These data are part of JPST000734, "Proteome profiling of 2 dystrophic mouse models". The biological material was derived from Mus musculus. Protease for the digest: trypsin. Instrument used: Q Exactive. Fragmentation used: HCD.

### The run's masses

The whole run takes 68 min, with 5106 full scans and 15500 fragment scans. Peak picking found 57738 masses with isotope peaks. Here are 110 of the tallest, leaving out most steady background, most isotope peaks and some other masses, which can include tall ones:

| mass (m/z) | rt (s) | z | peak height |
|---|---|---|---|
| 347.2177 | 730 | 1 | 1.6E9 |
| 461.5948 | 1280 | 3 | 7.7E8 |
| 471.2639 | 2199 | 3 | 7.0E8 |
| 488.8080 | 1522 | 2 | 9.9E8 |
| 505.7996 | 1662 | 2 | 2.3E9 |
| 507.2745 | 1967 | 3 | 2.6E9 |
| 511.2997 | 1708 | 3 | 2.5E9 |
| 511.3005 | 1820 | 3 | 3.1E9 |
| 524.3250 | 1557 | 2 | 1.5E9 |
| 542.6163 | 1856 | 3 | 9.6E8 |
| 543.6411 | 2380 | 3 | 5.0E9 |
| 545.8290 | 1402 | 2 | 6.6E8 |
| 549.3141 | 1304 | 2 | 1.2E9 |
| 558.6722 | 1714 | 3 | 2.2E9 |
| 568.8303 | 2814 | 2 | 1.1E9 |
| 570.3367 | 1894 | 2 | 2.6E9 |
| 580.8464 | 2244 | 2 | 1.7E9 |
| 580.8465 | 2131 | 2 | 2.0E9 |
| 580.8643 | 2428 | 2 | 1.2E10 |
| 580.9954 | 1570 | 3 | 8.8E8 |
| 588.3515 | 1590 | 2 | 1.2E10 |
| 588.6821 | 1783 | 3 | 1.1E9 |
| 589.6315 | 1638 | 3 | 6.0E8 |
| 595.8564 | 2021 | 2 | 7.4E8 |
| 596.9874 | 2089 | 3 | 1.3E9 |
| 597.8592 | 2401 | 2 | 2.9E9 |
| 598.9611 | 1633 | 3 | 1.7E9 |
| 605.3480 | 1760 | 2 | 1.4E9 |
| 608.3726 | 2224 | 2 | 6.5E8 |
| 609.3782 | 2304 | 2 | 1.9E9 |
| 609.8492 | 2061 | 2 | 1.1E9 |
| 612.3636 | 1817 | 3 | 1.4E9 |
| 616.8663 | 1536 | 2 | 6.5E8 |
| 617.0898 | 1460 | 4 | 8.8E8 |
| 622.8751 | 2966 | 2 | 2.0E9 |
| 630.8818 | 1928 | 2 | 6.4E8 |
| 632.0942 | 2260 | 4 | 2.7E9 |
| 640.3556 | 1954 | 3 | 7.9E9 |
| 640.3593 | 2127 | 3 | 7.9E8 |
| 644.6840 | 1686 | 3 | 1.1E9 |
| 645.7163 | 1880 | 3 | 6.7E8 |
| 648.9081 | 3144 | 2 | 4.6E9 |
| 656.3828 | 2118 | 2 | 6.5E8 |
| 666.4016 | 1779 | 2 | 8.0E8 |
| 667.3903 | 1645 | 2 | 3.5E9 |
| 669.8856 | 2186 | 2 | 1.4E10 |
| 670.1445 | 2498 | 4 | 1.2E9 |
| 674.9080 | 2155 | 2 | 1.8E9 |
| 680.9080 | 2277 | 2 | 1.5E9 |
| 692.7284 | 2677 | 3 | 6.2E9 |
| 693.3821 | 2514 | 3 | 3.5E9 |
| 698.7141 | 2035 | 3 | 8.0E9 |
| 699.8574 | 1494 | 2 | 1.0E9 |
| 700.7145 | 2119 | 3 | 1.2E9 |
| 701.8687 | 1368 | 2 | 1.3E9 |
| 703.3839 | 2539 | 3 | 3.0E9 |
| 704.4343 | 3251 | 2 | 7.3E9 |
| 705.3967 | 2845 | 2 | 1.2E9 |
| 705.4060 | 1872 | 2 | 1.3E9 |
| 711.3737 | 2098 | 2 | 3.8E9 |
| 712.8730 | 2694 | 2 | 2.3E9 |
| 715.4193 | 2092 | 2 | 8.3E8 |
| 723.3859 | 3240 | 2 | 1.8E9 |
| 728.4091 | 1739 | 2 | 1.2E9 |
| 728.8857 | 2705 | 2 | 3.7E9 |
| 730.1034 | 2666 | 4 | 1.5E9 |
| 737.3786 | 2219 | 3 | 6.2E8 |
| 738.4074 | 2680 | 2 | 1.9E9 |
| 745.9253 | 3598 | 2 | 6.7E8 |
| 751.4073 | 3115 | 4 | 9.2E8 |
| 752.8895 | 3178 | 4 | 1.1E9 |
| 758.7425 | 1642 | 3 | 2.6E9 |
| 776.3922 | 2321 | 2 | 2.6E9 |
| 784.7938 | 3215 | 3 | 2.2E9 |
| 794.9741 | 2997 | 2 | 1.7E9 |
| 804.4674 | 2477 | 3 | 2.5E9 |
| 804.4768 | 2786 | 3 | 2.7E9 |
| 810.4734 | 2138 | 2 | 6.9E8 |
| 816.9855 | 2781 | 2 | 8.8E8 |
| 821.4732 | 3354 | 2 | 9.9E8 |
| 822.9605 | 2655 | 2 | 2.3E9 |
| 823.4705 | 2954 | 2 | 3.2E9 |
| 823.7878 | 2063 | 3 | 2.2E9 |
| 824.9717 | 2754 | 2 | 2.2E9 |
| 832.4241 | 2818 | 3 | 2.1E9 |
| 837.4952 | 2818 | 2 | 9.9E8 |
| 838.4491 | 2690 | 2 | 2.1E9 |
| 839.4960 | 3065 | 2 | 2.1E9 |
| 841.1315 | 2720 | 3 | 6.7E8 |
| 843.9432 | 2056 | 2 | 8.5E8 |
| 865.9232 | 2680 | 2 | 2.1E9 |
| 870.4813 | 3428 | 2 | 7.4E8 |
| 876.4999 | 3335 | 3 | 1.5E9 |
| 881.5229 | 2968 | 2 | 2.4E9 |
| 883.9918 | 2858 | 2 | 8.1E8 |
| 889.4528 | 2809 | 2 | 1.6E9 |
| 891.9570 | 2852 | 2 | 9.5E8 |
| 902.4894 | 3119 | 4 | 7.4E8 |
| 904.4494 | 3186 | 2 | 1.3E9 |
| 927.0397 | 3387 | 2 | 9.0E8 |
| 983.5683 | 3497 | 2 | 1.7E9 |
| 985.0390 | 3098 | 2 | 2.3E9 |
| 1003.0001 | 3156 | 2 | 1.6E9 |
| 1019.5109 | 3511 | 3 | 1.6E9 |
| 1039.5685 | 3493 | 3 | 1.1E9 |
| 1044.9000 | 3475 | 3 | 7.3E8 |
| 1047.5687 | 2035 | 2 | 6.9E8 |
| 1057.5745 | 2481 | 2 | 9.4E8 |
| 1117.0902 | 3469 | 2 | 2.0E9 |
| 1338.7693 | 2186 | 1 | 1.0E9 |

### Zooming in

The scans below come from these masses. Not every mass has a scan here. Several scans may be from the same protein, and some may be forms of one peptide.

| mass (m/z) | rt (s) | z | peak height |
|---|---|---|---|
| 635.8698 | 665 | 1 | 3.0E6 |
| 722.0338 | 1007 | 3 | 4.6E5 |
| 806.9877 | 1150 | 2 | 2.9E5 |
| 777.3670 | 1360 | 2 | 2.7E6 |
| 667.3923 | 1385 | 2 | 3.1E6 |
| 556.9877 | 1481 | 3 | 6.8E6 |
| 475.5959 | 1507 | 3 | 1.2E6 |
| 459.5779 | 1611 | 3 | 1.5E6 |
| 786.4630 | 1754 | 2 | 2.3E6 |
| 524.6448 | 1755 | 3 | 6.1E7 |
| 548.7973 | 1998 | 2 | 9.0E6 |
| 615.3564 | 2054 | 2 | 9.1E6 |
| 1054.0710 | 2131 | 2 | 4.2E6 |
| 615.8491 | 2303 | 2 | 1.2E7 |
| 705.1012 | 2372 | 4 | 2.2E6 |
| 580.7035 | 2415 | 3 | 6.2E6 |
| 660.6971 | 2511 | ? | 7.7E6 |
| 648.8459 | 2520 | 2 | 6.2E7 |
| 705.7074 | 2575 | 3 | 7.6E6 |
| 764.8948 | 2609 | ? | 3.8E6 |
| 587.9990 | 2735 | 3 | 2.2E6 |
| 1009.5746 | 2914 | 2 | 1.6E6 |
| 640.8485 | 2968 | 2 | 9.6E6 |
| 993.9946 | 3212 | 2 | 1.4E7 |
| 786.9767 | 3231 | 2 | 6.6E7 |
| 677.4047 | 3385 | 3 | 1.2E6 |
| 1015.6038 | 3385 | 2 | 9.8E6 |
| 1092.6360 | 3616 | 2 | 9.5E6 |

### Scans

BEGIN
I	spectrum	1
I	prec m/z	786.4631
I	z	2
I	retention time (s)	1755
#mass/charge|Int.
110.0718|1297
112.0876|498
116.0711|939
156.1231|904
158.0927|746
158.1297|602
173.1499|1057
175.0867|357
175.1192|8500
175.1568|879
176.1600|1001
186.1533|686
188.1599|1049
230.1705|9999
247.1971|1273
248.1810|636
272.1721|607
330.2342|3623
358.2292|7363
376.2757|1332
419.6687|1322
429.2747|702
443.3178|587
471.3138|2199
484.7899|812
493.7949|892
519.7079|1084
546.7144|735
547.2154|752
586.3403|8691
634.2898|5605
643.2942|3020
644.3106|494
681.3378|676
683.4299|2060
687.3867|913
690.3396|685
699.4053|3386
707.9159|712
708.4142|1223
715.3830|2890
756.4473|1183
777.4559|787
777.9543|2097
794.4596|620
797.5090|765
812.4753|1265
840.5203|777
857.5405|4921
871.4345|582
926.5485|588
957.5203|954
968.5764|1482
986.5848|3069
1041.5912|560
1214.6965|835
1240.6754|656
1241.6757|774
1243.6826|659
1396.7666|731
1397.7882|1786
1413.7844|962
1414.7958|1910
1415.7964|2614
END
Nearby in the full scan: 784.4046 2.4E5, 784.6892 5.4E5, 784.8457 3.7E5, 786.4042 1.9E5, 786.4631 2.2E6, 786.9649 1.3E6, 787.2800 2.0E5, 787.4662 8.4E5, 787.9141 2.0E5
Fragment assignments: imm R-NH3 at 112.0876; y1-NH3 at 158.0927; y1 at 175.1192; cleaved tag at 230.1705; a1 at 330.2342; b1 at 358.2292; y5^2 at 429.2747; a2 at 443.3178; b2 at 471.3138; y6-H2O^2 at 484.7899; y6^2 at 493.7949; b3 at 586.3403; int. PK(tmt)LD at 683.4299; a4 at 687.3867; b8^2 at 699.4053; b4 at 715.3830; p-H2O^2 at 777.4559; p-NH3^2 at 777.9543; y5-NH3 at 840.5203; y5 at 857.5405; y6-H2O at 968.5764; y6 at 986.5848; y8 at 1214.6965
Proposed peptide: (tmt)-QLDEPK(tmt)LDR (confidence 98%)
Protein: Eukaryotic translation initiation factor 4B (Eif4b, Q8BGD9)

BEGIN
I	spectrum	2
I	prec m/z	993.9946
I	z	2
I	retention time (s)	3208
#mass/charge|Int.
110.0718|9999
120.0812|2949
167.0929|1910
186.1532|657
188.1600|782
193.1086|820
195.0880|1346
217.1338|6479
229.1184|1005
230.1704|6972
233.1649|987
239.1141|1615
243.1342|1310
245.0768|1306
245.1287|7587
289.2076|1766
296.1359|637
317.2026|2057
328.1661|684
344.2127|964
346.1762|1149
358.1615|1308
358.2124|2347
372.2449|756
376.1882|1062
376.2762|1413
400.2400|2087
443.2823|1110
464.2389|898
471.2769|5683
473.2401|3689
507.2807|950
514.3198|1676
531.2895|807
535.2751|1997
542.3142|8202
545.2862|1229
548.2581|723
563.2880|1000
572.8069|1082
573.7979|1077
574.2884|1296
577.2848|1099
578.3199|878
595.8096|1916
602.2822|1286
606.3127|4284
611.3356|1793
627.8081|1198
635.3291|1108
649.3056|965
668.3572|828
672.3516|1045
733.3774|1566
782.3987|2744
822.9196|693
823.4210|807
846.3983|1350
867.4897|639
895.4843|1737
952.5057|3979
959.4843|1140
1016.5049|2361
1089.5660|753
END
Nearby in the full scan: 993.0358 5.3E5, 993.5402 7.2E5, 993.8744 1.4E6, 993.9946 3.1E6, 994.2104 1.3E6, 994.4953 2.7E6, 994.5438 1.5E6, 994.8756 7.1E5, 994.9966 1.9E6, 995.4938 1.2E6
Fragment assignments: imm H at 110.0718; imm F at 120.0812; cleaved tag at 230.1704; y2-H2O at 243.1342; a1 at 289.2076; int. GHT at 296.1359; b1 at 317.2026; int. TPF-H2O at 328.1661; int. TPF at 346.1762; y3-H2O at 358.1615; int. PFL at 358.2124; int. FLD at 376.1882; b2-CH4SO at 400.2400; b2 at 464.2389; b3-CH4SO at 471.2769; int. PFLD at 473.2401; a3 at 507.2807; b3 at 535.2751; b4-CH4SO at 542.3142; b10^2 at 577.2848; a4 at 578.3199; int. PFLDE at 602.2822; b4 at 606.3127; b5-CH4SO at 611.3356; b11^2 at 627.8081; b6-CH4SO at 668.3572; y6 at 733.3774; b7-CH4SO at 782.3987; b7 at 846.3983; b8-CH4SO at 895.4843; b9-CH4SO at 952.5057; b8 at 959.4843; b9 at 1016.5049; b10-CH4SO at 1089.5660
Proposed peptide: (tmt)-SM(ox)AAS(-h2o)GNLGHTPFLDEL (confidence 85%)
Protein: Cytochrome b-c1 complex subunit 2, mitochondrial (Uqcrc2, Q9DB77)

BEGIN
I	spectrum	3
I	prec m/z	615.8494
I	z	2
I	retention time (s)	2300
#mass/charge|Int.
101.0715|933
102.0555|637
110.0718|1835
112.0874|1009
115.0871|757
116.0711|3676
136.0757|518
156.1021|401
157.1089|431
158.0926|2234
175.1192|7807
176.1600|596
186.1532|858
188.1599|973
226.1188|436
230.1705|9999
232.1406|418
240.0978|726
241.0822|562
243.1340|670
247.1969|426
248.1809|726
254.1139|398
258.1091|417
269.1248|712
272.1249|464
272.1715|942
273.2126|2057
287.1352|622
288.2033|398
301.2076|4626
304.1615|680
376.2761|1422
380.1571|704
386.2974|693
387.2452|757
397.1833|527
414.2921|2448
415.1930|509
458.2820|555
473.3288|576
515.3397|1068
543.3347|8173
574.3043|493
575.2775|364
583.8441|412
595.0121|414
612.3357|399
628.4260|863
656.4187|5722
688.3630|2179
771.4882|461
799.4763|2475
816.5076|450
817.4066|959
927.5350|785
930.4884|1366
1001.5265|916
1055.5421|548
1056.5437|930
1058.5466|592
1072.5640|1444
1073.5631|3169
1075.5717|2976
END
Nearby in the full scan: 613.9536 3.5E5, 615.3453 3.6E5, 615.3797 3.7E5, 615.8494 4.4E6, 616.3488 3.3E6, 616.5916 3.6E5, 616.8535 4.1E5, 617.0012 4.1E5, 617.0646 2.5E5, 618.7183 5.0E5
Fragment assignments: imm Q at 101.0715; imm E at 102.0555; imm R-NH3 at 112.0874; y1-H2O at 157.1089; y1-NH3 at 158.0926; y1 at 175.1192; cleaved tag at 230.1705; int. QE-H2O at 240.0978; int. LE at 243.1340; int. E(me)Q-H2O at 254.1139; int. QE at 258.1091; int. E(me)Q at 272.1249; a1 at 273.2126; y2-NH3 at 287.1352; b1 at 301.2076; y2 at 304.1615; a2 at 386.2974; b2 at 414.2921; y3-NH3 at 415.1930; a3 at 515.3397; b3 at 543.3347; y4 at 575.2775; a4 at 628.4260; b4 at 656.4187; y5 at 688.3630; b5 at 799.4763; y6 at 817.4066; b6 at 927.5350; y7 at 930.4884
Proposed peptide: (tmt)-ALELE(me)QER (confidence 90%)
Protein: Moesin (Msn, P26041) (or a close relative)

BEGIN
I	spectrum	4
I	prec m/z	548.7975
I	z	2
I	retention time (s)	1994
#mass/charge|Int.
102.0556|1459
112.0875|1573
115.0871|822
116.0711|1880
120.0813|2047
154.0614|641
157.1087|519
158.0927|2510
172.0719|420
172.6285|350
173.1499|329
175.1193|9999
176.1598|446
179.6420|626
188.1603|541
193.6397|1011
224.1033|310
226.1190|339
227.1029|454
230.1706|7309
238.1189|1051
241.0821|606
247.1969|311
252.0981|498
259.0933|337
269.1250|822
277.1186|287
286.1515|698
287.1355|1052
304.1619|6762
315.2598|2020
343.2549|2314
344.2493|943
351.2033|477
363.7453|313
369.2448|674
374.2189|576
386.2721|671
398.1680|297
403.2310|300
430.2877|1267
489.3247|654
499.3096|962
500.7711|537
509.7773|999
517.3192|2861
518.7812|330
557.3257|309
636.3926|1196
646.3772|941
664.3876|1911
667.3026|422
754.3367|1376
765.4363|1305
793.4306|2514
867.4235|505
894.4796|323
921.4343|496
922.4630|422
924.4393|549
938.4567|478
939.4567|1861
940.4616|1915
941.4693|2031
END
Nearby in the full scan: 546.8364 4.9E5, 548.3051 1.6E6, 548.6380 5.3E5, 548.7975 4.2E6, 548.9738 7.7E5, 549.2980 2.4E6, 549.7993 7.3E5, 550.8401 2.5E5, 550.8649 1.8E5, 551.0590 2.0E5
Fragment assignments: imm E at 102.0556; imm R-NH3 at 112.0875; imm F at 120.0813; y1-H2O at 157.1087; y1-NH3 at 158.0927; y1 at 175.1193; cleaved tag at 230.1706; int. EQ(deam)-H2O at 241.0821; int. EQ(deam) at 259.0933; int. FE at 277.1186; y2-H2O at 286.1515; y2-NH3 at 287.1355; y2 at 304.1619; a1 at 315.2598; b1 at 343.2549; b2 at 430.2877; a3 at 489.3247; b3-H2O at 499.3096; b3 at 517.3192; a4 at 636.3926; b4-H2O at 646.3772; b4 at 664.3876; y5 at 667.3026; y6 at 754.3367; a5 at 765.4363; b5 at 793.4306
Proposed peptide: (tmt)-ISSFEQ(deam)R (confidence 99%)
Protein: Myopalladin (Mypn, Q5DTJ9)

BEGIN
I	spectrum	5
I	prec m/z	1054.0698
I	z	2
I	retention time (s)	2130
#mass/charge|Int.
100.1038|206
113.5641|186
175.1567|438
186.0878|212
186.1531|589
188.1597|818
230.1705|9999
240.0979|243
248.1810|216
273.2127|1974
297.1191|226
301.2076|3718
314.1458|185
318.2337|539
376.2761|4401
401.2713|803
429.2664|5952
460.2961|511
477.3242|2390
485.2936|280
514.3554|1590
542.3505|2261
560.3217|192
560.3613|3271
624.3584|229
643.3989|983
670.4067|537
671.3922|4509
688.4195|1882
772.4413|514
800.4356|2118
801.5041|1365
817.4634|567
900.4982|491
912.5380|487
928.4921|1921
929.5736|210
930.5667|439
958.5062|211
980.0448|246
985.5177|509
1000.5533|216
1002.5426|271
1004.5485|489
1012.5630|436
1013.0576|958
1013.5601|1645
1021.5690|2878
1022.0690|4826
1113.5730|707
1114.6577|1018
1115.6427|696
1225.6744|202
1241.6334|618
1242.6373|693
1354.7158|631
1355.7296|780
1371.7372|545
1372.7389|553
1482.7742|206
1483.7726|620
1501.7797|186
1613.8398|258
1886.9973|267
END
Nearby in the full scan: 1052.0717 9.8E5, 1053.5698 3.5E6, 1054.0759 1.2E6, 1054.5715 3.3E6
Fragment assignments: int. QG at 186.0878; cleaved tag at 230.1705; a1 at 273.2127; b1 at 301.2076; int. QGQ at 314.1458; y1 at 376.2761; a2 at 401.2713; b2 at 429.2664; y2-NH3 at 460.2961; y2 at 477.3242; a3 at 514.3554; b3 at 542.3505; y3-CH4SO at 560.3613; y3 at 624.3584; a4 at 643.3989; b4 at 671.3922; y4-CH4SO at 688.4195; a5 at 772.4413; b5 at 800.4356; y5-CH4SO at 801.5041; a6 at 900.4982; b6 at 928.4921; b7 at 985.5177; p-CH4SO^2 at 1021.5690; p-CH4SO^2 M+1 at 1022.0690; b8 at 1113.5730; b9 at 1241.6334; b9 M+1 at 1242.6373; b10 at 1354.7158; b10 M+1 at 1355.7296; y10-CH4SO at 1371.7372; y10-CH4SO M+1 at 1372.7389; b11 at 1482.7742; b11 M+1 at 1483.7726
Proposed peptide: (tmt)-AQLEEQGQQLQM(ox)TK(tmt) with an M+1 precursor (confidence 99%)
Protein: FYVE and coiled-coil domain-containing protein 1 (Fyco1, Q8VDC1)

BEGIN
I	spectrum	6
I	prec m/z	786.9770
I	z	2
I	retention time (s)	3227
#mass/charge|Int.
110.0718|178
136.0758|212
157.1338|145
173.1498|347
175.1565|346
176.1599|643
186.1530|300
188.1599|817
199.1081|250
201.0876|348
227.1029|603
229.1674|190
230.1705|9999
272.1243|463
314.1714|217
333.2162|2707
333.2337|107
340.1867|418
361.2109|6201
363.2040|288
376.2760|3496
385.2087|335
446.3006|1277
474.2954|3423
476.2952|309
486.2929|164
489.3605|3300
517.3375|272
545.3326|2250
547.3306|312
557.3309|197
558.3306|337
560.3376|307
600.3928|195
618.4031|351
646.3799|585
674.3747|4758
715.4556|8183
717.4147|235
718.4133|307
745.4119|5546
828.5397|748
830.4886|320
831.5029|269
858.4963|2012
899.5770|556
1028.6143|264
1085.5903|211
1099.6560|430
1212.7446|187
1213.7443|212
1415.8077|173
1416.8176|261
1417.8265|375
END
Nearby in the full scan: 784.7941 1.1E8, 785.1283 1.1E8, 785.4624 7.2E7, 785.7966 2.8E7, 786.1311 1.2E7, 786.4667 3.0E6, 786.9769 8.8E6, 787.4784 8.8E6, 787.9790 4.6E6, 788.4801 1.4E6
Fragment assignments: int. PE-CO at 199.1081; int. AE at 201.0876; int. PE at 227.1029; cleaved tag at 230.1705; int. AEA at 272.1243; int. IAE at 314.1714; a1 at 333.2162; int. IPE at 340.1867; b1 at 361.2109; y1 at 376.2760; int. IAEA at 385.2087; a2 at 446.3006; b2 at 474.2954; y2 at 489.3605; a3 at 517.3375; b3 at 545.3326; y3-H2O at 600.3928; y3 at 618.4031; a4 at 646.3799; b4 at 674.3747; y4 at 715.4556; a5 at 717.4147; b5 at 745.4119; y5 at 828.5397; b6 at 858.4963; y6 at 899.5770; y7 at 1028.6143; y8 at 1099.6560; y9 at 1212.7446; y9 M+1 at 1213.7443
Proposed peptide: (tmt)-MIAEAIPELK(tmt) (confidence 99%)
Protein: Malate dehydrogenase, mitochondrial (Mdh2, P08249)

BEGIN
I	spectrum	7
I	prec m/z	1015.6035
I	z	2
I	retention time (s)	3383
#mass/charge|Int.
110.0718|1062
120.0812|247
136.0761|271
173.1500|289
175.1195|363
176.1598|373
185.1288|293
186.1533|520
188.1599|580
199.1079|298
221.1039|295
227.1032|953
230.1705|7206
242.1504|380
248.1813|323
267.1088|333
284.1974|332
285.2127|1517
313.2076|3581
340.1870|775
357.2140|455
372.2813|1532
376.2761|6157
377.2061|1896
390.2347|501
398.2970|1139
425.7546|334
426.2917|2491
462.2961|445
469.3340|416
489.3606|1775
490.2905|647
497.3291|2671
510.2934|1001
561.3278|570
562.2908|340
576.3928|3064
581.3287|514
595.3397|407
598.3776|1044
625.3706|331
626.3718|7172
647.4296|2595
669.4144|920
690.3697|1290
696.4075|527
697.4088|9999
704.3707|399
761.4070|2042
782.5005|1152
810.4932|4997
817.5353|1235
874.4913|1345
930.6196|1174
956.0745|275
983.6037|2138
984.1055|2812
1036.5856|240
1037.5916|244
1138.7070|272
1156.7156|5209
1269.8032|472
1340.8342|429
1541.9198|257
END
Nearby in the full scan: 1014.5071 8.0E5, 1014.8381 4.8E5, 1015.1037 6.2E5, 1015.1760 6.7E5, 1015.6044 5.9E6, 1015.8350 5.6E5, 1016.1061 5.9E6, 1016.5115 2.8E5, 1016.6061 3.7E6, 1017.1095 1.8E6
Fragment assignments: cleaved tag at 230.1705; int. IPE at 340.1870; y1 at 376.2761; b1 at 377.2061; b2-CH4SO at 426.2917; a2 at 462.2961; y2 at 489.3606; b2 at 490.2905; b3-CH4SO at 497.3291; int. PELK(ac) at 510.2934; b3 at 561.3278; y3 at 576.3928; int. PELK(ac)A at 581.3287; b4-CH4SO at 626.3718; y4 at 647.4296; b4 at 690.3697; b5-CH4SO at 697.4088; b5 at 761.4070; b6-CH4SO at 810.4932; y5 at 817.5353; b6 at 874.4913; y6 at 930.6196; p-CH4SO^2 at 983.6037; p-CH4SO^2 M+1 at 984.1055; b8-CH4SO at 1036.5856; b8-CH4SO M+1 at 1037.5916; y8-H2O at 1138.7070; y8 at 1156.7156; y9 at 1269.8032; y10 at 1340.8342
Proposed peptide: (tmt)-M(ox)IAEAIPELK(ac)ASIK(tmt) (confidence 90%)
Protein: Malate dehydrogenase, mitochondrial (Mdh2, P08249)

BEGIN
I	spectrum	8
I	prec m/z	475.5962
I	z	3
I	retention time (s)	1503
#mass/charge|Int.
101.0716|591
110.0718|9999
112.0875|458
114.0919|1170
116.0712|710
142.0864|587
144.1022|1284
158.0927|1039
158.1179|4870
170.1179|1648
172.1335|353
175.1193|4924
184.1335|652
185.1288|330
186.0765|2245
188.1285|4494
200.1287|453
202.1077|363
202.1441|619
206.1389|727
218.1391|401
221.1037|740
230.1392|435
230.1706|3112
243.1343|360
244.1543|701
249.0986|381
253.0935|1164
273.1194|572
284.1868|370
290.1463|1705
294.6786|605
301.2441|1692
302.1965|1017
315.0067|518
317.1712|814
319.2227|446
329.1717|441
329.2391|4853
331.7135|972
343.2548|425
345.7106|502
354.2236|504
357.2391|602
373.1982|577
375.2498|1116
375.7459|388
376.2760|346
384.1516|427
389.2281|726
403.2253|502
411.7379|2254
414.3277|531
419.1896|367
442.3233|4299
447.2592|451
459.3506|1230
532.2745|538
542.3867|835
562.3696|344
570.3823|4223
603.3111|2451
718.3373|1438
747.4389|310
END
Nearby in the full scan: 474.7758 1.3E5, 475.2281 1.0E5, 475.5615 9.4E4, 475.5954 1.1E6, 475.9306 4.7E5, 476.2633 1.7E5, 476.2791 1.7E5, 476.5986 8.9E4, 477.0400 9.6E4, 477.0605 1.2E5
Fragment assignments: imm Q at 101.0716; imm H at 110.0718; imm R-NH3 at 112.0875; y1-NH3 at 158.0927; y1 at 175.1193; int. AL at 185.1288; cleaved tag at 230.1706; int. LE at 243.1343; int. HN(deam) at 253.0935; y2-NH3 at 273.1194; y2 at 290.1463; a1 at 301.2441; b1 at 329.2391; b4-NH3^2 at 345.7106; b4^2 at 354.2236; b5-NH3^2 at 403.2253; b5^2 at 411.7379; a2 at 414.3277; y3 at 419.1896; b2 at 442.3233; b6^2 at 447.2592; y4 at 532.2745; a3 at 542.3867; b3 at 570.3823; y5 at 603.3111; y6 at 718.3373
Proposed peptide: (tmt)-VIQHN(deam)ALEDR (confidence 99%)
Protein: Dynamin-like GTPase OPA1, mitochondrial (Opa1, P58281)

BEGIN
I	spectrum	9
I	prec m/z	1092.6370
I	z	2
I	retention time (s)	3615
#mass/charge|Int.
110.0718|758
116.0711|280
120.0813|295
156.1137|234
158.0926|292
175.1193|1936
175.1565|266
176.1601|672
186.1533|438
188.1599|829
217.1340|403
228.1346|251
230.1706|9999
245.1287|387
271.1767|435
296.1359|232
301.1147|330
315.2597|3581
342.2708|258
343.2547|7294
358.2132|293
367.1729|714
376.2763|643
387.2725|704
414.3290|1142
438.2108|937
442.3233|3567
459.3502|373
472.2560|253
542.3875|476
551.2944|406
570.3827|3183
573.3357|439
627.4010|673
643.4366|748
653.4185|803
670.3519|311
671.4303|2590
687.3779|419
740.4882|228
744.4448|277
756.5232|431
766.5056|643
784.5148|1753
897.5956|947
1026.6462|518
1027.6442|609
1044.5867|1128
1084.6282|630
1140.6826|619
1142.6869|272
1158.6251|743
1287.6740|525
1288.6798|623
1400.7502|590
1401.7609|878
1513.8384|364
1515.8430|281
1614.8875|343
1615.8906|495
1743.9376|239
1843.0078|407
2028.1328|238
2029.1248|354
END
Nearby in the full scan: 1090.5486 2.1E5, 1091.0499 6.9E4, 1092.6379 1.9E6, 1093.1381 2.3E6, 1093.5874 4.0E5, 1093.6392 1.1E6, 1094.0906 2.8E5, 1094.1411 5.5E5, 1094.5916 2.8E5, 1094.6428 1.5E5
Fragment assignments: imm F at 120.0813; y1-NH3 at 158.0926; y1 at 175.1193; int. PF-CO at 217.1340; int. VQ at 228.1346; cleaved tag at 230.1706; int. PF at 245.1287; y2-NH3 at 271.1767; int. NGE at 301.1147; a1 at 315.2597; b1 at 343.2547; int. PFL at 358.2132; y3 at 387.2725; a2 at 414.3290; b2 at 442.3233; int. NPFL at 472.2560; a3 at 542.3875; b3 at 570.3827; y5 at 573.3357; a4 at 643.4366; b4-H2O at 653.4185; y6-NH3 at 670.3519; b4 at 671.4303; y6 at 687.3779; a5 at 756.5232; b5-H2O at 766.5056; b5 at 784.5148; b6 at 897.5956; b7 at 1026.6462; b7 M+1 at 1027.6442; y9 at 1044.5867; b8 at 1140.6826; y10 at 1158.6251; y11 at 1287.6740; y11 M+1 at 1288.6798; y12 at 1400.7502; y12 M+1 at 1401.7609; y13 at 1513.8384; y14 at 1614.8875; y14 M+1 at 1615.8906
Proposed peptide: (tmt)-LVQTIIENPFLNGEVIR (confidence 99%)
Protein: 3-hydroxyacyl-CoA dehydrogenase type-2 (Hsd17b10, O08756)

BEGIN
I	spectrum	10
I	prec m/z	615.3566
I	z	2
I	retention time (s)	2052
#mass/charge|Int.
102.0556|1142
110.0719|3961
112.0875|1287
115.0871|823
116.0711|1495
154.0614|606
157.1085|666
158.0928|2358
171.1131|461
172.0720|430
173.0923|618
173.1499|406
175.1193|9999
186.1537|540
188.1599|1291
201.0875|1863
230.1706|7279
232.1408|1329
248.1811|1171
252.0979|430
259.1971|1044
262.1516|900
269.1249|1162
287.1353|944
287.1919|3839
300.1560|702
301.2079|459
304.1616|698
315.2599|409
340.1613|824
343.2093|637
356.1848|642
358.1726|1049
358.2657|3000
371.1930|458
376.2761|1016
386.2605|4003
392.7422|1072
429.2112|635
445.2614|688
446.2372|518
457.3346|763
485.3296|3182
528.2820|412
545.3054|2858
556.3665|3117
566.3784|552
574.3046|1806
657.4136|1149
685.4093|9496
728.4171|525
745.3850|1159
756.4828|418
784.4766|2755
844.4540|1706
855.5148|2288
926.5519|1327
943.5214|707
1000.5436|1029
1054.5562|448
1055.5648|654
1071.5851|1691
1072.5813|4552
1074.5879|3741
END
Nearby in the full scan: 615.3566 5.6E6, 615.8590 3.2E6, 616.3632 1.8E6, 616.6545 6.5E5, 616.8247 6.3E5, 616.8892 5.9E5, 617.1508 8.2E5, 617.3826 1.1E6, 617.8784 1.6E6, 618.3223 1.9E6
Fragment assignments: imm E at 102.0556; imm R-NH3 at 112.0875; y1-H2O at 157.1085; y1-NH3 at 158.0928; int. VA at 171.1131; int. AE-CO at 173.0923; y1 at 175.1193; int. AE at 201.0875; cleaved tag at 230.1706; a1 at 259.1971; y2-NH3 at 287.1353; b1 at 287.1919; int. VAE at 300.1560; y2 at 304.1616; y3-NH3 at 358.1726; a2 at 358.2657; int. AEVA at 371.1930; b2 at 386.2605; y4-NH3 at 429.2112; y4 at 446.2372; a3 at 457.3346; b3 at 485.3296; y5-NH3 at 528.2820; y5 at 545.3054; b4 at 556.3665; a5 at 657.4136; b5 at 685.4093; y7 at 745.3850; a6 at 756.4828; b6 at 784.4766; y8 at 844.4540; b7 at 855.5148; b8 at 926.5519; y9 at 943.5214
Proposed peptide: (tmt)-GVVAEVAAER (confidence 99%)
Protein: Tumor necrosis factor alpha-induced protein 2 (Tnfaip2, Q61333)

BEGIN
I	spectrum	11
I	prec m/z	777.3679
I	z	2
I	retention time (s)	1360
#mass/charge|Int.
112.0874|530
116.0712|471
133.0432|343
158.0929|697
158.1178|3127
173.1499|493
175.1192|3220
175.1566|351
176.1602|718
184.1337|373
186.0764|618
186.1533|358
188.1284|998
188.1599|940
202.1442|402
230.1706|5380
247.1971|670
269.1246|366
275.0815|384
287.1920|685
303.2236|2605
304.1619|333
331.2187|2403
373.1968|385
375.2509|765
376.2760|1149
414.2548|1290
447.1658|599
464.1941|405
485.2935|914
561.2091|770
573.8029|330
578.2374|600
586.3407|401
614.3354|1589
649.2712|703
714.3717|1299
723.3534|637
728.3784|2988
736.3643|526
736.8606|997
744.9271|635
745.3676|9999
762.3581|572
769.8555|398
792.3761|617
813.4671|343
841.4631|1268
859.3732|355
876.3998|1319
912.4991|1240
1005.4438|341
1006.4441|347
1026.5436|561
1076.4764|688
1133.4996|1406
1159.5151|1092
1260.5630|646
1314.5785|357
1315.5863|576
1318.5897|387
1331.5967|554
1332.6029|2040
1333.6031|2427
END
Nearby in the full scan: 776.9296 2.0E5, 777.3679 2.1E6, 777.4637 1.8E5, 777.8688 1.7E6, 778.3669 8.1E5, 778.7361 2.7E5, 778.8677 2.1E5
Fragment assignments: imm R-NH3 at 112.0874; imm C(cam) at 133.0432; y1-NH3 at 158.0929; y1 at 175.1192; cleaved tag at 230.1706; a1 at 303.2236; y2 at 304.1619; b1 at 331.2187; b2-CH4SO at 414.2548; y3-NH3 at 447.1658; y3 at 464.1941; b3-CH4SO at 485.2935; y4-NH3 at 561.2091; y4 at 578.2374; b4-CH4SO at 614.3354; y5 at 649.2712; b5-CH4SO at 728.3784; p-CH4SO^2 at 745.3676; y6 at 762.3581; b5 at 792.3761; b6-CH4SO at 841.4631; y7-NH3 at 859.3732; y7 at 876.3998; b7-CH4SO at 912.4991; y8 at 1005.4438; y8 M+1 at 1006.4441; b8-CH4SO at 1026.5436; y9 at 1076.4764; y10-CH4SO at 1159.5151
Proposed peptide: (tmt)-TM(ox)AENLANC(cam)ER (confidence 99%)
Protein: Smoothelin-like protein 2 (Smtnl2, Q8CI12)

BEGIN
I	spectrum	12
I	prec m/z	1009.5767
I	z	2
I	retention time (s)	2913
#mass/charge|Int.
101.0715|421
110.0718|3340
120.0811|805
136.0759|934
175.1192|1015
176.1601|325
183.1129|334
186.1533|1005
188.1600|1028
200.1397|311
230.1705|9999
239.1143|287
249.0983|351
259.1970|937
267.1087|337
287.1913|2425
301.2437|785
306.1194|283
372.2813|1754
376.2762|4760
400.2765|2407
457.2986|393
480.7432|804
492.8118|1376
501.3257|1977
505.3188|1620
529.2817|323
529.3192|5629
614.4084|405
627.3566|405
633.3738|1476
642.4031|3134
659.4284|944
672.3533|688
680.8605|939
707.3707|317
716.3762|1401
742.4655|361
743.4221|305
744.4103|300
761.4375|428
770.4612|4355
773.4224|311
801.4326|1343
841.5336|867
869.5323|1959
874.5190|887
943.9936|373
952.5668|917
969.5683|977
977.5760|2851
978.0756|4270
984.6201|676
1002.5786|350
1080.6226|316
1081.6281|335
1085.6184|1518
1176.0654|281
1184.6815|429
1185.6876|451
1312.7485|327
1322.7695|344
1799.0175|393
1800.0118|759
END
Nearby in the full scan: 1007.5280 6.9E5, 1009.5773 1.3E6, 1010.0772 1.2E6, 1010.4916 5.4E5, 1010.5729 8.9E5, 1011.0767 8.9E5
Fragment assignments: imm Q at 101.0715; cleaved tag at 230.1705; a1 at 259.1970; b1 at 287.1913; a2 at 372.2813; y1 at 376.2762; b2 at 400.2765; a3 at 501.3257; y2 at 505.3188; b3 at 529.3192; a4 at 614.4084; y3 at 633.3738; b4 at 642.4031; a5 at 742.4655; y4-H2O at 743.4221; y4-NH3 at 744.4103; y4 at 761.4375; b5 at 770.4612; y11-NH3^2 at 801.4326; a6 at 841.5336; b6 at 869.5323; y5 at 874.5190; b7-CH4SO at 952.5668; p-CH4SO^2 at 977.5760; p-CH4SO^2 M+1 at 978.0756; y6 at 1002.5786; b8-CH4SO at 1080.6226; b8-CH4SO M+1 at 1081.6281; y7-CH4SO at 1085.6184; y8-CH4SO at 1184.6815; y8-CH4SO M+1 at 1185.6876; y9-CH4SO at 1312.7485
Proposed peptide: (tmt)-GLELQVM(ox)QLQQEK(tmt) (confidence 99%)
Protein: FYVE and coiled-coil domain-containing protein 1 (Fyco1, Q8VDC1)

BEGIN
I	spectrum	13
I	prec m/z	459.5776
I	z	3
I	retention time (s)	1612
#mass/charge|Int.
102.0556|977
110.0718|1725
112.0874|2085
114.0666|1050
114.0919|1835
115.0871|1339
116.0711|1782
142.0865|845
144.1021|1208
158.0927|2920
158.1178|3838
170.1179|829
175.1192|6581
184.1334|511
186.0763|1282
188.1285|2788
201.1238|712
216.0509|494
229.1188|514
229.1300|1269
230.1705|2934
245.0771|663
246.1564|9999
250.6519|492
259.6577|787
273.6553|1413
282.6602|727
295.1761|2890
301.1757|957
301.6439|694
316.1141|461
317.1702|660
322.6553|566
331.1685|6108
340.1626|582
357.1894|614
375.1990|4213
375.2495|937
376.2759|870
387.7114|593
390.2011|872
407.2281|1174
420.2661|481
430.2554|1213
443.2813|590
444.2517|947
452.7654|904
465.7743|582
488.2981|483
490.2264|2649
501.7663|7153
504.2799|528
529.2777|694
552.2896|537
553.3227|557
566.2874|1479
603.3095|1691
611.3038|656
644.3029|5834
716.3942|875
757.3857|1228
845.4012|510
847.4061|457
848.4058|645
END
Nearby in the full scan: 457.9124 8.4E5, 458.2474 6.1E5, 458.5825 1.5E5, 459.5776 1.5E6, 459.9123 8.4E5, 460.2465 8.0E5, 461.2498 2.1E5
Fragment assignments: imm E at 102.0556; imm R-NH3 at 112.0874; y1-NH3 at 158.0927; y1 at 175.1192; int. DL-CO at 201.1238; int. DL at 229.1188; y2-NH3 at 229.1300; cleaved tag at 230.1705; int. DE at 245.0771; y2 at 246.1564; b2^2 at 273.6553; int. DEA at 316.1141; b3-NH3^2 at 322.6553; b3^2 at 331.1685; y3-H2O at 357.1894; y3 at 375.1990; b4^2 at 387.7114; b1 at 390.2011; b5^2 at 444.2517; y4 at 490.2264; b6^2 at 501.7663; b2-NH3 at 529.2777; b7^2 at 566.2874; y5 at 603.3095; b3-NH3 at 644.3029; y6 at 716.3942; b4-NH3 at 757.3857
Proposed peptide: (tmt)-C(cam)RDLLDEAR (confidence 99%)
Protein: Kelch-like protein 8 (Klhl8, P59280)

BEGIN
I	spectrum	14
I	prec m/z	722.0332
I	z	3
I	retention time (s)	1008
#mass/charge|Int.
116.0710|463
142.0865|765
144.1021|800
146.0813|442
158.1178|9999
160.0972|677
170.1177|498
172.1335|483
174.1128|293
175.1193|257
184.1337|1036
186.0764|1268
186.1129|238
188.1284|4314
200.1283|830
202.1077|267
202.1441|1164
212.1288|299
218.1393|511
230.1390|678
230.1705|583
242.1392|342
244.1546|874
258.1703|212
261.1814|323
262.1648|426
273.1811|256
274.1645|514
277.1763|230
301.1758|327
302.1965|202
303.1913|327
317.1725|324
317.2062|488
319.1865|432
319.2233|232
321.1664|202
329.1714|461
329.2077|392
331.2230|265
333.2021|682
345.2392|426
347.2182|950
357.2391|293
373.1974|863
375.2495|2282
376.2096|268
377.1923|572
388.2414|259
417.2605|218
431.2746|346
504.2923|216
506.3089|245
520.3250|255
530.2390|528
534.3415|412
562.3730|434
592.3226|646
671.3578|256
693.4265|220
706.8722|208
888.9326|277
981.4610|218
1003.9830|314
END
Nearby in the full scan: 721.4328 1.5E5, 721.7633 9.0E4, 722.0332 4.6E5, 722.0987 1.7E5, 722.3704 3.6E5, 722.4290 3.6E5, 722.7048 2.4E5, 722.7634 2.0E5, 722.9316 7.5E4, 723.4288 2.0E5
Fragment assignments: y1 at 175.1193; cleaved tag at 230.1705; b1 at 317.2062; b2 at 388.2414; b7^2 at 592.3226; b9^2 at 671.3578; b10^2 at 706.8722; y15^2 at 888.9326; y10 at 981.4610
Proposed peptide: (tmt)-SAPK(tmt)EDD(-h2o)ASASTSQSSR (confidence 15%); or (tmt)-SAPK(tmt)ED(-h2o)DASASTSQSSR (confidence 15%)
Protein: Eukaryotic translation initiation factor 4B (Eif4b, Q8BGD9), if the peptide is right

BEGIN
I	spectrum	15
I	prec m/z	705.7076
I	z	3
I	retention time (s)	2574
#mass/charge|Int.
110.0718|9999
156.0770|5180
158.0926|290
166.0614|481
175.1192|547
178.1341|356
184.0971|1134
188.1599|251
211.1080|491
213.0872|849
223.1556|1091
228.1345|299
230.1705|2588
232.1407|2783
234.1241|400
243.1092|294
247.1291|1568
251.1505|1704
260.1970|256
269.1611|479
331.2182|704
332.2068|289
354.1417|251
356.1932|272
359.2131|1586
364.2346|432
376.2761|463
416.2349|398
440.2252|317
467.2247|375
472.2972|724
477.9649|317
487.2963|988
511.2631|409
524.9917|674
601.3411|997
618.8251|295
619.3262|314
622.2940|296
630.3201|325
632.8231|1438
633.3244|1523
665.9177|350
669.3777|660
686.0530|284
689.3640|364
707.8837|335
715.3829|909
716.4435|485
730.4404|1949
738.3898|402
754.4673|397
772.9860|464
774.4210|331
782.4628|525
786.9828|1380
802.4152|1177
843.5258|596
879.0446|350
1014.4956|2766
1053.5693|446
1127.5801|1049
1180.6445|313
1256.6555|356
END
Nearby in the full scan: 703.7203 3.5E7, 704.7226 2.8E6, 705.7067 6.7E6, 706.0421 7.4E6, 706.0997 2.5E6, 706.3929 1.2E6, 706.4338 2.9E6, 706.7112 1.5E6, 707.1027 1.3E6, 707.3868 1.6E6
Fragment assignments: imm H at 110.0718; y1 at 156.0770; int. PD at 213.0872; int. VQ at 228.1345; cleaved tag at 230.1705; int. AGN at 243.1092; y2-H2O at 251.1505; y2 at 269.1611; a1 at 331.2182; int. VQAG at 356.1932; b1 at 359.2131; int. IHI at 364.2346; y4 at 440.2252; b2 at 472.2972; y5 at 511.2631; b3 at 601.3411; y6-NH3 at 622.2940; b9^2 at 632.8231; b9^2 M+1 at 633.3244; b10^2 at 689.3640; b4 at 715.3829; y7 at 738.3898; a5 at 774.4210; b5 at 802.4152; b7 at 1014.4956; b8 at 1127.5801
Proposed peptide: (tmt)-ELENSPDIHIVQAGNLH (confidence 99%)
Protein: Myopalladin (Mypn, Q5DTJ9)

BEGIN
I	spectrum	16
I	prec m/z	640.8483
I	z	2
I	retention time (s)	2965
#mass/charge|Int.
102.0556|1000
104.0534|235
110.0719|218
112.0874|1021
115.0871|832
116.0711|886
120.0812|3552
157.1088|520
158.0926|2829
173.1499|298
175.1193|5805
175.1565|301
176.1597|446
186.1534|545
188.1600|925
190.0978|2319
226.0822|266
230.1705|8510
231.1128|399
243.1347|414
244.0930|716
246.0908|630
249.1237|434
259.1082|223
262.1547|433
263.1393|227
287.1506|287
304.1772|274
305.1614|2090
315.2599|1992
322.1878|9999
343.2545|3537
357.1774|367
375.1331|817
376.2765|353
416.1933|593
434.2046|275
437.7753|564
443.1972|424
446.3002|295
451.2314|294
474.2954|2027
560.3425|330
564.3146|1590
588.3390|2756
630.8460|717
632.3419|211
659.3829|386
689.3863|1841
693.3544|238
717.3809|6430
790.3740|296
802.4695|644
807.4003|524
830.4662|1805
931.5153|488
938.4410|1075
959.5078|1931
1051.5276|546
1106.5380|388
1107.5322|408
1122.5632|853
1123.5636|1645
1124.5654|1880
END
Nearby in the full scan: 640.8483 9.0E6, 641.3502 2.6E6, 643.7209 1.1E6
Fragment assignments: imm E at 102.0556; imm M at 104.0534; imm R-NH3 at 112.0874; imm F at 120.0812; y1-H2O at 157.1088; y1-NH3 at 158.0926; y1 at 175.1193; int. NE-H2O at 226.0822; cleaved tag at 230.1705; int. EI at 243.1347; int. NE at 244.0930; int. MN at 246.0908; y2-H2O at 304.1772; y2-NH3 at 305.1614; a1 at 315.2599; y2 at 322.1878; b1 at 343.2545; int. NEI at 357.1774; int. MNE at 375.1331; y3-NH3 at 434.2046; a2 at 446.3002; y3 at 451.2314; b2 at 474.2954; a3 at 560.3425; y4 at 564.3146; b3 at 588.3390; a4 at 689.3863; y5 at 693.3544; b4 at 717.3809; y6-NH3 at 790.3740; a5 at 802.4695; y6 at 807.4003; b5 at 830.4662; a6 at 931.5153; y7 at 938.4410; b6 at 959.5078
Proposed peptide: (tmt)-LMNEIEFR (confidence 99%)
Protein: Myopalladin (Mypn, Q5DTJ9)

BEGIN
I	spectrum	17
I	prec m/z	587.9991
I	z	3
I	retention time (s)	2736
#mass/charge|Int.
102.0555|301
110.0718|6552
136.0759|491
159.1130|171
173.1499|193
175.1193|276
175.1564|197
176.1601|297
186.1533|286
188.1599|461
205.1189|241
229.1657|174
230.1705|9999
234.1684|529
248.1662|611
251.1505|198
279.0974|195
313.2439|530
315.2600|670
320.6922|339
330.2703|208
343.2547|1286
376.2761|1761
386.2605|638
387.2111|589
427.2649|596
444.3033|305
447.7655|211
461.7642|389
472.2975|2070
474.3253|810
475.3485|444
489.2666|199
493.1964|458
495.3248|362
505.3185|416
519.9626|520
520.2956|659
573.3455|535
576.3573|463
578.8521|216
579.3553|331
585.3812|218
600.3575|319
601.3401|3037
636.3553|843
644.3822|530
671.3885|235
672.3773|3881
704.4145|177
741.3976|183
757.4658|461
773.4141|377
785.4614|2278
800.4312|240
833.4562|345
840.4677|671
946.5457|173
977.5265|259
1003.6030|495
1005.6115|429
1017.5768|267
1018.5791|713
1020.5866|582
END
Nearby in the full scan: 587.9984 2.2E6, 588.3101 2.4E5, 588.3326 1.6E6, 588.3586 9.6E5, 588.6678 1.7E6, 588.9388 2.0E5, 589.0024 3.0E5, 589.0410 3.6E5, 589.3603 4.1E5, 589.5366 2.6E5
Fragment assignments: imm E at 102.0555; imm H at 110.0718; imm Y at 136.0759; y2 at 205.1189; cleaved tag at 230.1705; int. LH at 251.1505; int. YD at 279.0974; a1 at 315.2600; b1 at 343.2547; a2 at 444.3033; b6^2 at 461.7642; b2 at 472.2975; y6^2 at 489.2666; int. HK(tmt) at 495.3248; a3 at 573.3455; b3 at 601.3401; int. K(tmt)YD at 636.3553; a4 at 644.3822; b4 at 672.3773; a5 at 757.4658; int. HK(tmt)YD at 773.4141; b5 at 785.4614; y5 at 840.4677; y6 at 977.5265
Proposed peptide: (tmt)-LEEALHK(tmt)YDSV (confidence 99%)
Protein: Sorting nexin-18 (Snx18, Q91ZR2)

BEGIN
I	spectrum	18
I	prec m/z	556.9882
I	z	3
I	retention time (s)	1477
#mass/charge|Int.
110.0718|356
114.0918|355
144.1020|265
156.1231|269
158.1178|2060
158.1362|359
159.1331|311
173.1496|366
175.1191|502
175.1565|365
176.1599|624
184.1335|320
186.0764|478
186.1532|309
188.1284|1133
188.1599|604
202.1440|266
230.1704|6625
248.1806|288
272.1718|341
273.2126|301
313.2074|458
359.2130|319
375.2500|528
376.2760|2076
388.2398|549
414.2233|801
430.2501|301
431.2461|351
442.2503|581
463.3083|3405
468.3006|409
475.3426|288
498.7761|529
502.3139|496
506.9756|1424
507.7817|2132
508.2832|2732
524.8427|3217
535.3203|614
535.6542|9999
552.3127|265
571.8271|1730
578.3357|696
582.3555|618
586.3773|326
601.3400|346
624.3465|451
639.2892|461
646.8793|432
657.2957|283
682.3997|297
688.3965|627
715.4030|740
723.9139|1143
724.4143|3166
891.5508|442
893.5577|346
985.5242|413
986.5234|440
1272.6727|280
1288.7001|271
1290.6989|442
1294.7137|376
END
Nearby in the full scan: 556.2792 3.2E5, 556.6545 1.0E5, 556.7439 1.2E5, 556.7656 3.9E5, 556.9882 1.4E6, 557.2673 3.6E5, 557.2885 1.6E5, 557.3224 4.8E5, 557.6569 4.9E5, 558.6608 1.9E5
Fragment assignments: cleaved tag at 230.1704; y1 at 376.2760; b2-CH4SO at 442.2503; y2 at 463.3083; y4^2 at 468.3006; y5^2 at 524.8427; p-CH4SO^3 at 535.6542; y3 at 578.3357; y6^2 at 582.3555; y7^2 at 646.8793
Proposed peptide: (tmt)-M(ox)EDIK(tmt)DSK(tmt) (confidence 99%)
Protein: Ectonucleoside triphosphate diphosphohydrolase 1 (Entpd1, P55772)

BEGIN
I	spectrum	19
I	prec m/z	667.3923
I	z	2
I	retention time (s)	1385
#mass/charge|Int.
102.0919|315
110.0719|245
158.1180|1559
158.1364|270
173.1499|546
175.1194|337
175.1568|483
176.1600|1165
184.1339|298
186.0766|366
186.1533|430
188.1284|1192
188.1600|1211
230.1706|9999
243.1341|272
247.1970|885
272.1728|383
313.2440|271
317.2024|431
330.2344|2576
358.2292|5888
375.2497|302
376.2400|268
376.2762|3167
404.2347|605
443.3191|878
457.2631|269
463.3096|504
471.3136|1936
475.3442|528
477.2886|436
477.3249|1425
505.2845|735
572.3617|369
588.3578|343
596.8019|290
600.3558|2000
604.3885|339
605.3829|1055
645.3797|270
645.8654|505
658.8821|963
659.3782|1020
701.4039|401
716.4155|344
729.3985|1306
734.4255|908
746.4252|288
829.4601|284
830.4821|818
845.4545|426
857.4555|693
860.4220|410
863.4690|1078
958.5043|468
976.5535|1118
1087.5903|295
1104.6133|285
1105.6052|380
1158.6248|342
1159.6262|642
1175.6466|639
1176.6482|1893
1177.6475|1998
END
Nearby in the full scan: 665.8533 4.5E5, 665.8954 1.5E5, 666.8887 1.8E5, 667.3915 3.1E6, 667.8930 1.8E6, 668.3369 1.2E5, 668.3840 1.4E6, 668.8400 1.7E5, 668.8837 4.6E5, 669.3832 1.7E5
Fragment assignments: cleaved tag at 230.1706; int. IE at 243.1341; a1 at 330.2344; b1 at 358.2292; y1 at 376.2762; a2 at 443.3191; b2 at 471.3136; y2 at 477.3249; a3 at 572.3617; y3-NH3 at 588.3578; b3 at 600.3558; y3 at 605.3829; p-NH3^2 at 658.8821; p-NH3^2 M+1 at 659.3782; a4 at 701.4039; y4-H2O at 716.4155; b4 at 729.3985; y4 at 734.4255; a5 at 829.4601; y5-H2O at 845.4545; b5 at 857.4555; y5 at 863.4690; b6 at 958.5043; y6 at 976.5535
Proposed peptide: (tmt)-QIEEQTK(tmt) (confidence 95%); or (tmt)-QLEEQTK(tmt) (confidence 5%)
Protein: Moesin (Msn, P26041) (or a close relative)

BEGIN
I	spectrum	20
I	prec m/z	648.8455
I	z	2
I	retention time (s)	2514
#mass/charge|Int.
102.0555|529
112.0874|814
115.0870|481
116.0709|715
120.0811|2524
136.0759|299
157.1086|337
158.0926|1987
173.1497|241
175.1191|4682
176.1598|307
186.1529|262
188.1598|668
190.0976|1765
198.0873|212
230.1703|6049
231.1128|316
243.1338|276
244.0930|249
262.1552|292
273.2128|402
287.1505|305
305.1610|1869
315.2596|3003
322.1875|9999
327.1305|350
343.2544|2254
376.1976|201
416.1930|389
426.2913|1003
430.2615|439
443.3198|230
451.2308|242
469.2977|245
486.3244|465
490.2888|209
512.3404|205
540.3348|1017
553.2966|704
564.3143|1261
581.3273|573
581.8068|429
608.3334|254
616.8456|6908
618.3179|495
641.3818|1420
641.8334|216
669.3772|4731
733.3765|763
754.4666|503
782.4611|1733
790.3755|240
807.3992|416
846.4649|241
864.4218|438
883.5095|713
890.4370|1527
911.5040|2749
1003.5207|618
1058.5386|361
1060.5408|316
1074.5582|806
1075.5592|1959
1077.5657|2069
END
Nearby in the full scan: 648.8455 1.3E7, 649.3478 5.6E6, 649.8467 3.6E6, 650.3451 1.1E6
Relative to scan 16, this peptide measures about 15.99 Da heavier. Recurring here: that scan's b1, y1, y2, y3, y4 and y6. Shifted by that mass: scan 16's b2 to 490.2888, b4 to 733.3765, b5 to 846.4649.
Fragment assignments: imm E at 102.0555; imm R-NH3 at 112.0874; imm F at 120.0811; y1-H2O at 157.1086; y1-NH3 at 158.0926; y1 at 175.1191; cleaved tag at 230.1703; y2-NH3 at 305.1610; a1 at 315.2596; y2 at 322.1875; b1 at 343.2544; b2-CH4SO at 426.2913; y3 at 451.2308; b2 at 490.2888; b3-CH4SO at 540.3348; y4 at 564.3143; p-CH4SO^2 at 616.8456; b4-CH4SO at 669.3772; b4 at 733.3765; b5-CH4SO at 782.4611; y6-NH3 at 790.3755; y6 at 807.3992; b5 at 846.4649; y7-CH4SO at 890.4370; b6-CH4SO at 911.5040
Proposed peptide: (tmt)-LM(ox)NEIEFR (confidence 99%)
Protein: Myopalladin (Mypn, Q5DTJ9)

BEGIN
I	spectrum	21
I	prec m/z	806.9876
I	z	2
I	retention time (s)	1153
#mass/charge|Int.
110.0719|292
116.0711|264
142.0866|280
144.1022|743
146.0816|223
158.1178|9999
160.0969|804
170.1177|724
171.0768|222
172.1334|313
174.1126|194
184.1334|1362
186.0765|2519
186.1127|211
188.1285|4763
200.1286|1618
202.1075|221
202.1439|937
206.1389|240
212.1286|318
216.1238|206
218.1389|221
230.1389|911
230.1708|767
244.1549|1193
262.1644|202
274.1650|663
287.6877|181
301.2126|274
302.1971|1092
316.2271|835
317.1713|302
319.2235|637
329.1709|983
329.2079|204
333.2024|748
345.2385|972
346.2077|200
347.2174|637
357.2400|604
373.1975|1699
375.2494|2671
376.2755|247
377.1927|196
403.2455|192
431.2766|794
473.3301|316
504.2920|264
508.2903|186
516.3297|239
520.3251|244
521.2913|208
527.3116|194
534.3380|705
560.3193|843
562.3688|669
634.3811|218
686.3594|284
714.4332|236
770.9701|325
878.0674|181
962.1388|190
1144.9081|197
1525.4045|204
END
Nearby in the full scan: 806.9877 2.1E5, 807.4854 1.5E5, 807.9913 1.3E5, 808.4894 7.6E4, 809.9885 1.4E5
Fragment assignments: none made
Proposed peptide: no peptide assigned

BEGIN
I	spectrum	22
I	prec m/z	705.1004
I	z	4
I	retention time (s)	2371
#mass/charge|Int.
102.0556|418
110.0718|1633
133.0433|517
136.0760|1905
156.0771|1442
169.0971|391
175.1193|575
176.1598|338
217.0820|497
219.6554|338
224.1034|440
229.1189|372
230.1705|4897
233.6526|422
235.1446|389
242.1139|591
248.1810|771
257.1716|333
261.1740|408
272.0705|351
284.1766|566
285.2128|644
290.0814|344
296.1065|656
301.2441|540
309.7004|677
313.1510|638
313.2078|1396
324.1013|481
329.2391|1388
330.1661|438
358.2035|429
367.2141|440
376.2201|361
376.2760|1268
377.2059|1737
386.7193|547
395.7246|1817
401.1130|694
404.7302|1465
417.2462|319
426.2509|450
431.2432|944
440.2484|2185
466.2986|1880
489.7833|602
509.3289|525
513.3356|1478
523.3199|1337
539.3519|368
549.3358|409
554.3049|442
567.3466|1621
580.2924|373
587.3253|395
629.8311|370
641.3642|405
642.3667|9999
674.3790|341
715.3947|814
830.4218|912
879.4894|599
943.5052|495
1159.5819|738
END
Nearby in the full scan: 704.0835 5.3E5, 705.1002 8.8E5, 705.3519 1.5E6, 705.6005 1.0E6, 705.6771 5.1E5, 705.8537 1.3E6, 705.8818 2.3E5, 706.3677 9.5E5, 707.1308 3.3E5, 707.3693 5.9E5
Fragment assignments: imm E at 102.0556; imm H at 110.0718; imm C(cam) at 133.0433; imm Y at 136.0760; y1 at 156.0771; int. SE at 217.0820; int. PSG-H2O at 224.1034; int. VE at 229.1189; cleaved tag at 230.1705; b2^2 at 233.6526; int. PSG at 242.1139; y2^2 at 257.1716; int. EC(cam)-H2O at 272.0705; b3^2 at 284.1766; int. EC(cam) at 290.0814; int. C(cam)Y-CO at 296.1065; a1 at 301.2441; int. PSGA at 313.1510; int. C(cam)Y at 324.1013; b1 at 329.2391; int. SEL at 330.1661; y4^2 at 358.2035; b5-H2O^2 at 367.2141; b5^2 at 376.2201; b6-H2O^2 at 395.7246; b6^2 at 404.7302; b7-H2O^2 at 431.2432; b7^2 at 440.2484; b2 at 466.2986; b8^2 at 489.7833; y2 at 513.3356; a3 at 539.3519; b3-H2O at 549.3358; b9^2 at 554.3049; b3 at 567.3466; y8^2 at 580.2924; y9^2 at 629.8311; y4 at 715.3947; y5 at 830.4218; b7 at 879.4894; y6 at 943.5052; y8 at 1159.5819
Proposed peptide: (tmt)-VHTPSGAVEEC(cam)YVSELDSDK(tmt)H (confidence 99%)
Protein: Filamin-C (Flnc, Q8VHX6)

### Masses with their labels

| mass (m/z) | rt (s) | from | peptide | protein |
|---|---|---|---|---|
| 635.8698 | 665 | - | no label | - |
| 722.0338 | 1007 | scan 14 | (tmt)-SAPK(tmt)EDD(-h2o)ASASTSQSSR (only a guess) | Eif4b, if the peptide is right |
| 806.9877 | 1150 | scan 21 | no label | - |
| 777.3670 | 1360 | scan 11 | (tmt)-TM(ox)AENLANC(cam)ER | Smtnl2 |
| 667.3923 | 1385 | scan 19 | (tmt)-QIEEQTK(tmt) | Msn (or a close relative) |
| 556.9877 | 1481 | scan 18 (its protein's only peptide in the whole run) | (tmt)-M(ox)EDIK(tmt)DSK(tmt) | Entpd1 (rests on one peptide) |
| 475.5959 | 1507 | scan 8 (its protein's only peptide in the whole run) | (tmt)-VIQHN(deam)ALEDR | Opa1 (rests on one peptide) |
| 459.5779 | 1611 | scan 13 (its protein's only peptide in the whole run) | (tmt)-C(cam)RDLLDEAR | Klhl8 (rests on one peptide) |
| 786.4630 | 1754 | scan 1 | (tmt)-QLDEPK(tmt)LDR | Eif4b |
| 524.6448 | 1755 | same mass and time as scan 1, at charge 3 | (tmt)-QLDEPK(tmt)LDR | Eif4b |
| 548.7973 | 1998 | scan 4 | (tmt)-ISSFEQ(deam)R | Mypn |
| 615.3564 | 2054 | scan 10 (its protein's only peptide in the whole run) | (tmt)-GVVAEVAAER | Tnfaip2 (rests on one peptide) |
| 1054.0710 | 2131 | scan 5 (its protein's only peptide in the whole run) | (tmt)-AQLEEQGQQLQM(ox)TK(tmt) with an M+1 precursor | Fyco1 (rests on one peptide) |
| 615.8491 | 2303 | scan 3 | (tmt)-ALELE(me)QER | Msn (or a close relative) |
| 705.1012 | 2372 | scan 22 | (tmt)-VHTPSGAVEEC(cam)YVSELDSDK(tmt)H | Flnc |
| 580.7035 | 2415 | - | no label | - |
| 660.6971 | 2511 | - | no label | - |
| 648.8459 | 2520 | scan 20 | (tmt)-LM(ox)NEIEFR | Mypn |
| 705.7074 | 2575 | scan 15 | (tmt)-ELENSPDIHIVQAGNLH | Mypn |
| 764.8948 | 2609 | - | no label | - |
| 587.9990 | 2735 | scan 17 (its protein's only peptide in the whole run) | (tmt)-LEEALHK(tmt)YDSV | Snx18 (rests on one peptide) |
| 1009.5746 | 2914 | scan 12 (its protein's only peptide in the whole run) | (tmt)-GLELQVM(ox)QLQQEK(tmt) | Fyco1 (rests on one peptide) |
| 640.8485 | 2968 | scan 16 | (tmt)-LMNEIEFR | Mypn |
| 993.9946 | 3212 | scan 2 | (tmt)-SM(ox)AAS(-h2o)GNLGHTPFLDEL | Uqcrc2 |
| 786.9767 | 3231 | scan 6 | (tmt)-MIAEAIPELK(tmt) | Mdh2 |
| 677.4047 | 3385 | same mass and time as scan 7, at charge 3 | (tmt)-M(ox)IAEAIPELK(ac)ASIK(tmt) | Mdh2 |
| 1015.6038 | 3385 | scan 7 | (tmt)-M(ox)IAEAIPELK(ac)ASIK(tmt) | Mdh2 |
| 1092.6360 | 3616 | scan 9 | (tmt)-LVQTIIENPFLNGEVIR | Hsd17b10 |

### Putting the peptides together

- Scans 3 and 19: 2 peptides of Moesin (Msn, P26041). These scans cover residues 353-359 and 372-379 of its 577 residues. Each could also come from a close relative.
- Scans 4, 15, 16 and 20: 3 peptides of Myopalladin (Mypn, Q5DTJ9). These scans cover residues 306-322 and 901-915 of its 1315 residues.
- Scans 5 and 12: 2 peptides of FYVE and coiled-coil domain-containing protein 1 (Fyco1, Q8VDC1). These scans cover residues 905-917 and 989-1002 of its 1437 residues.
- Scans 6 and 7: 2 peptides of Malate dehydrogenase, mitochondrial (Mdh2, P08249). These scans cover residues 315-328 of its 338 residues.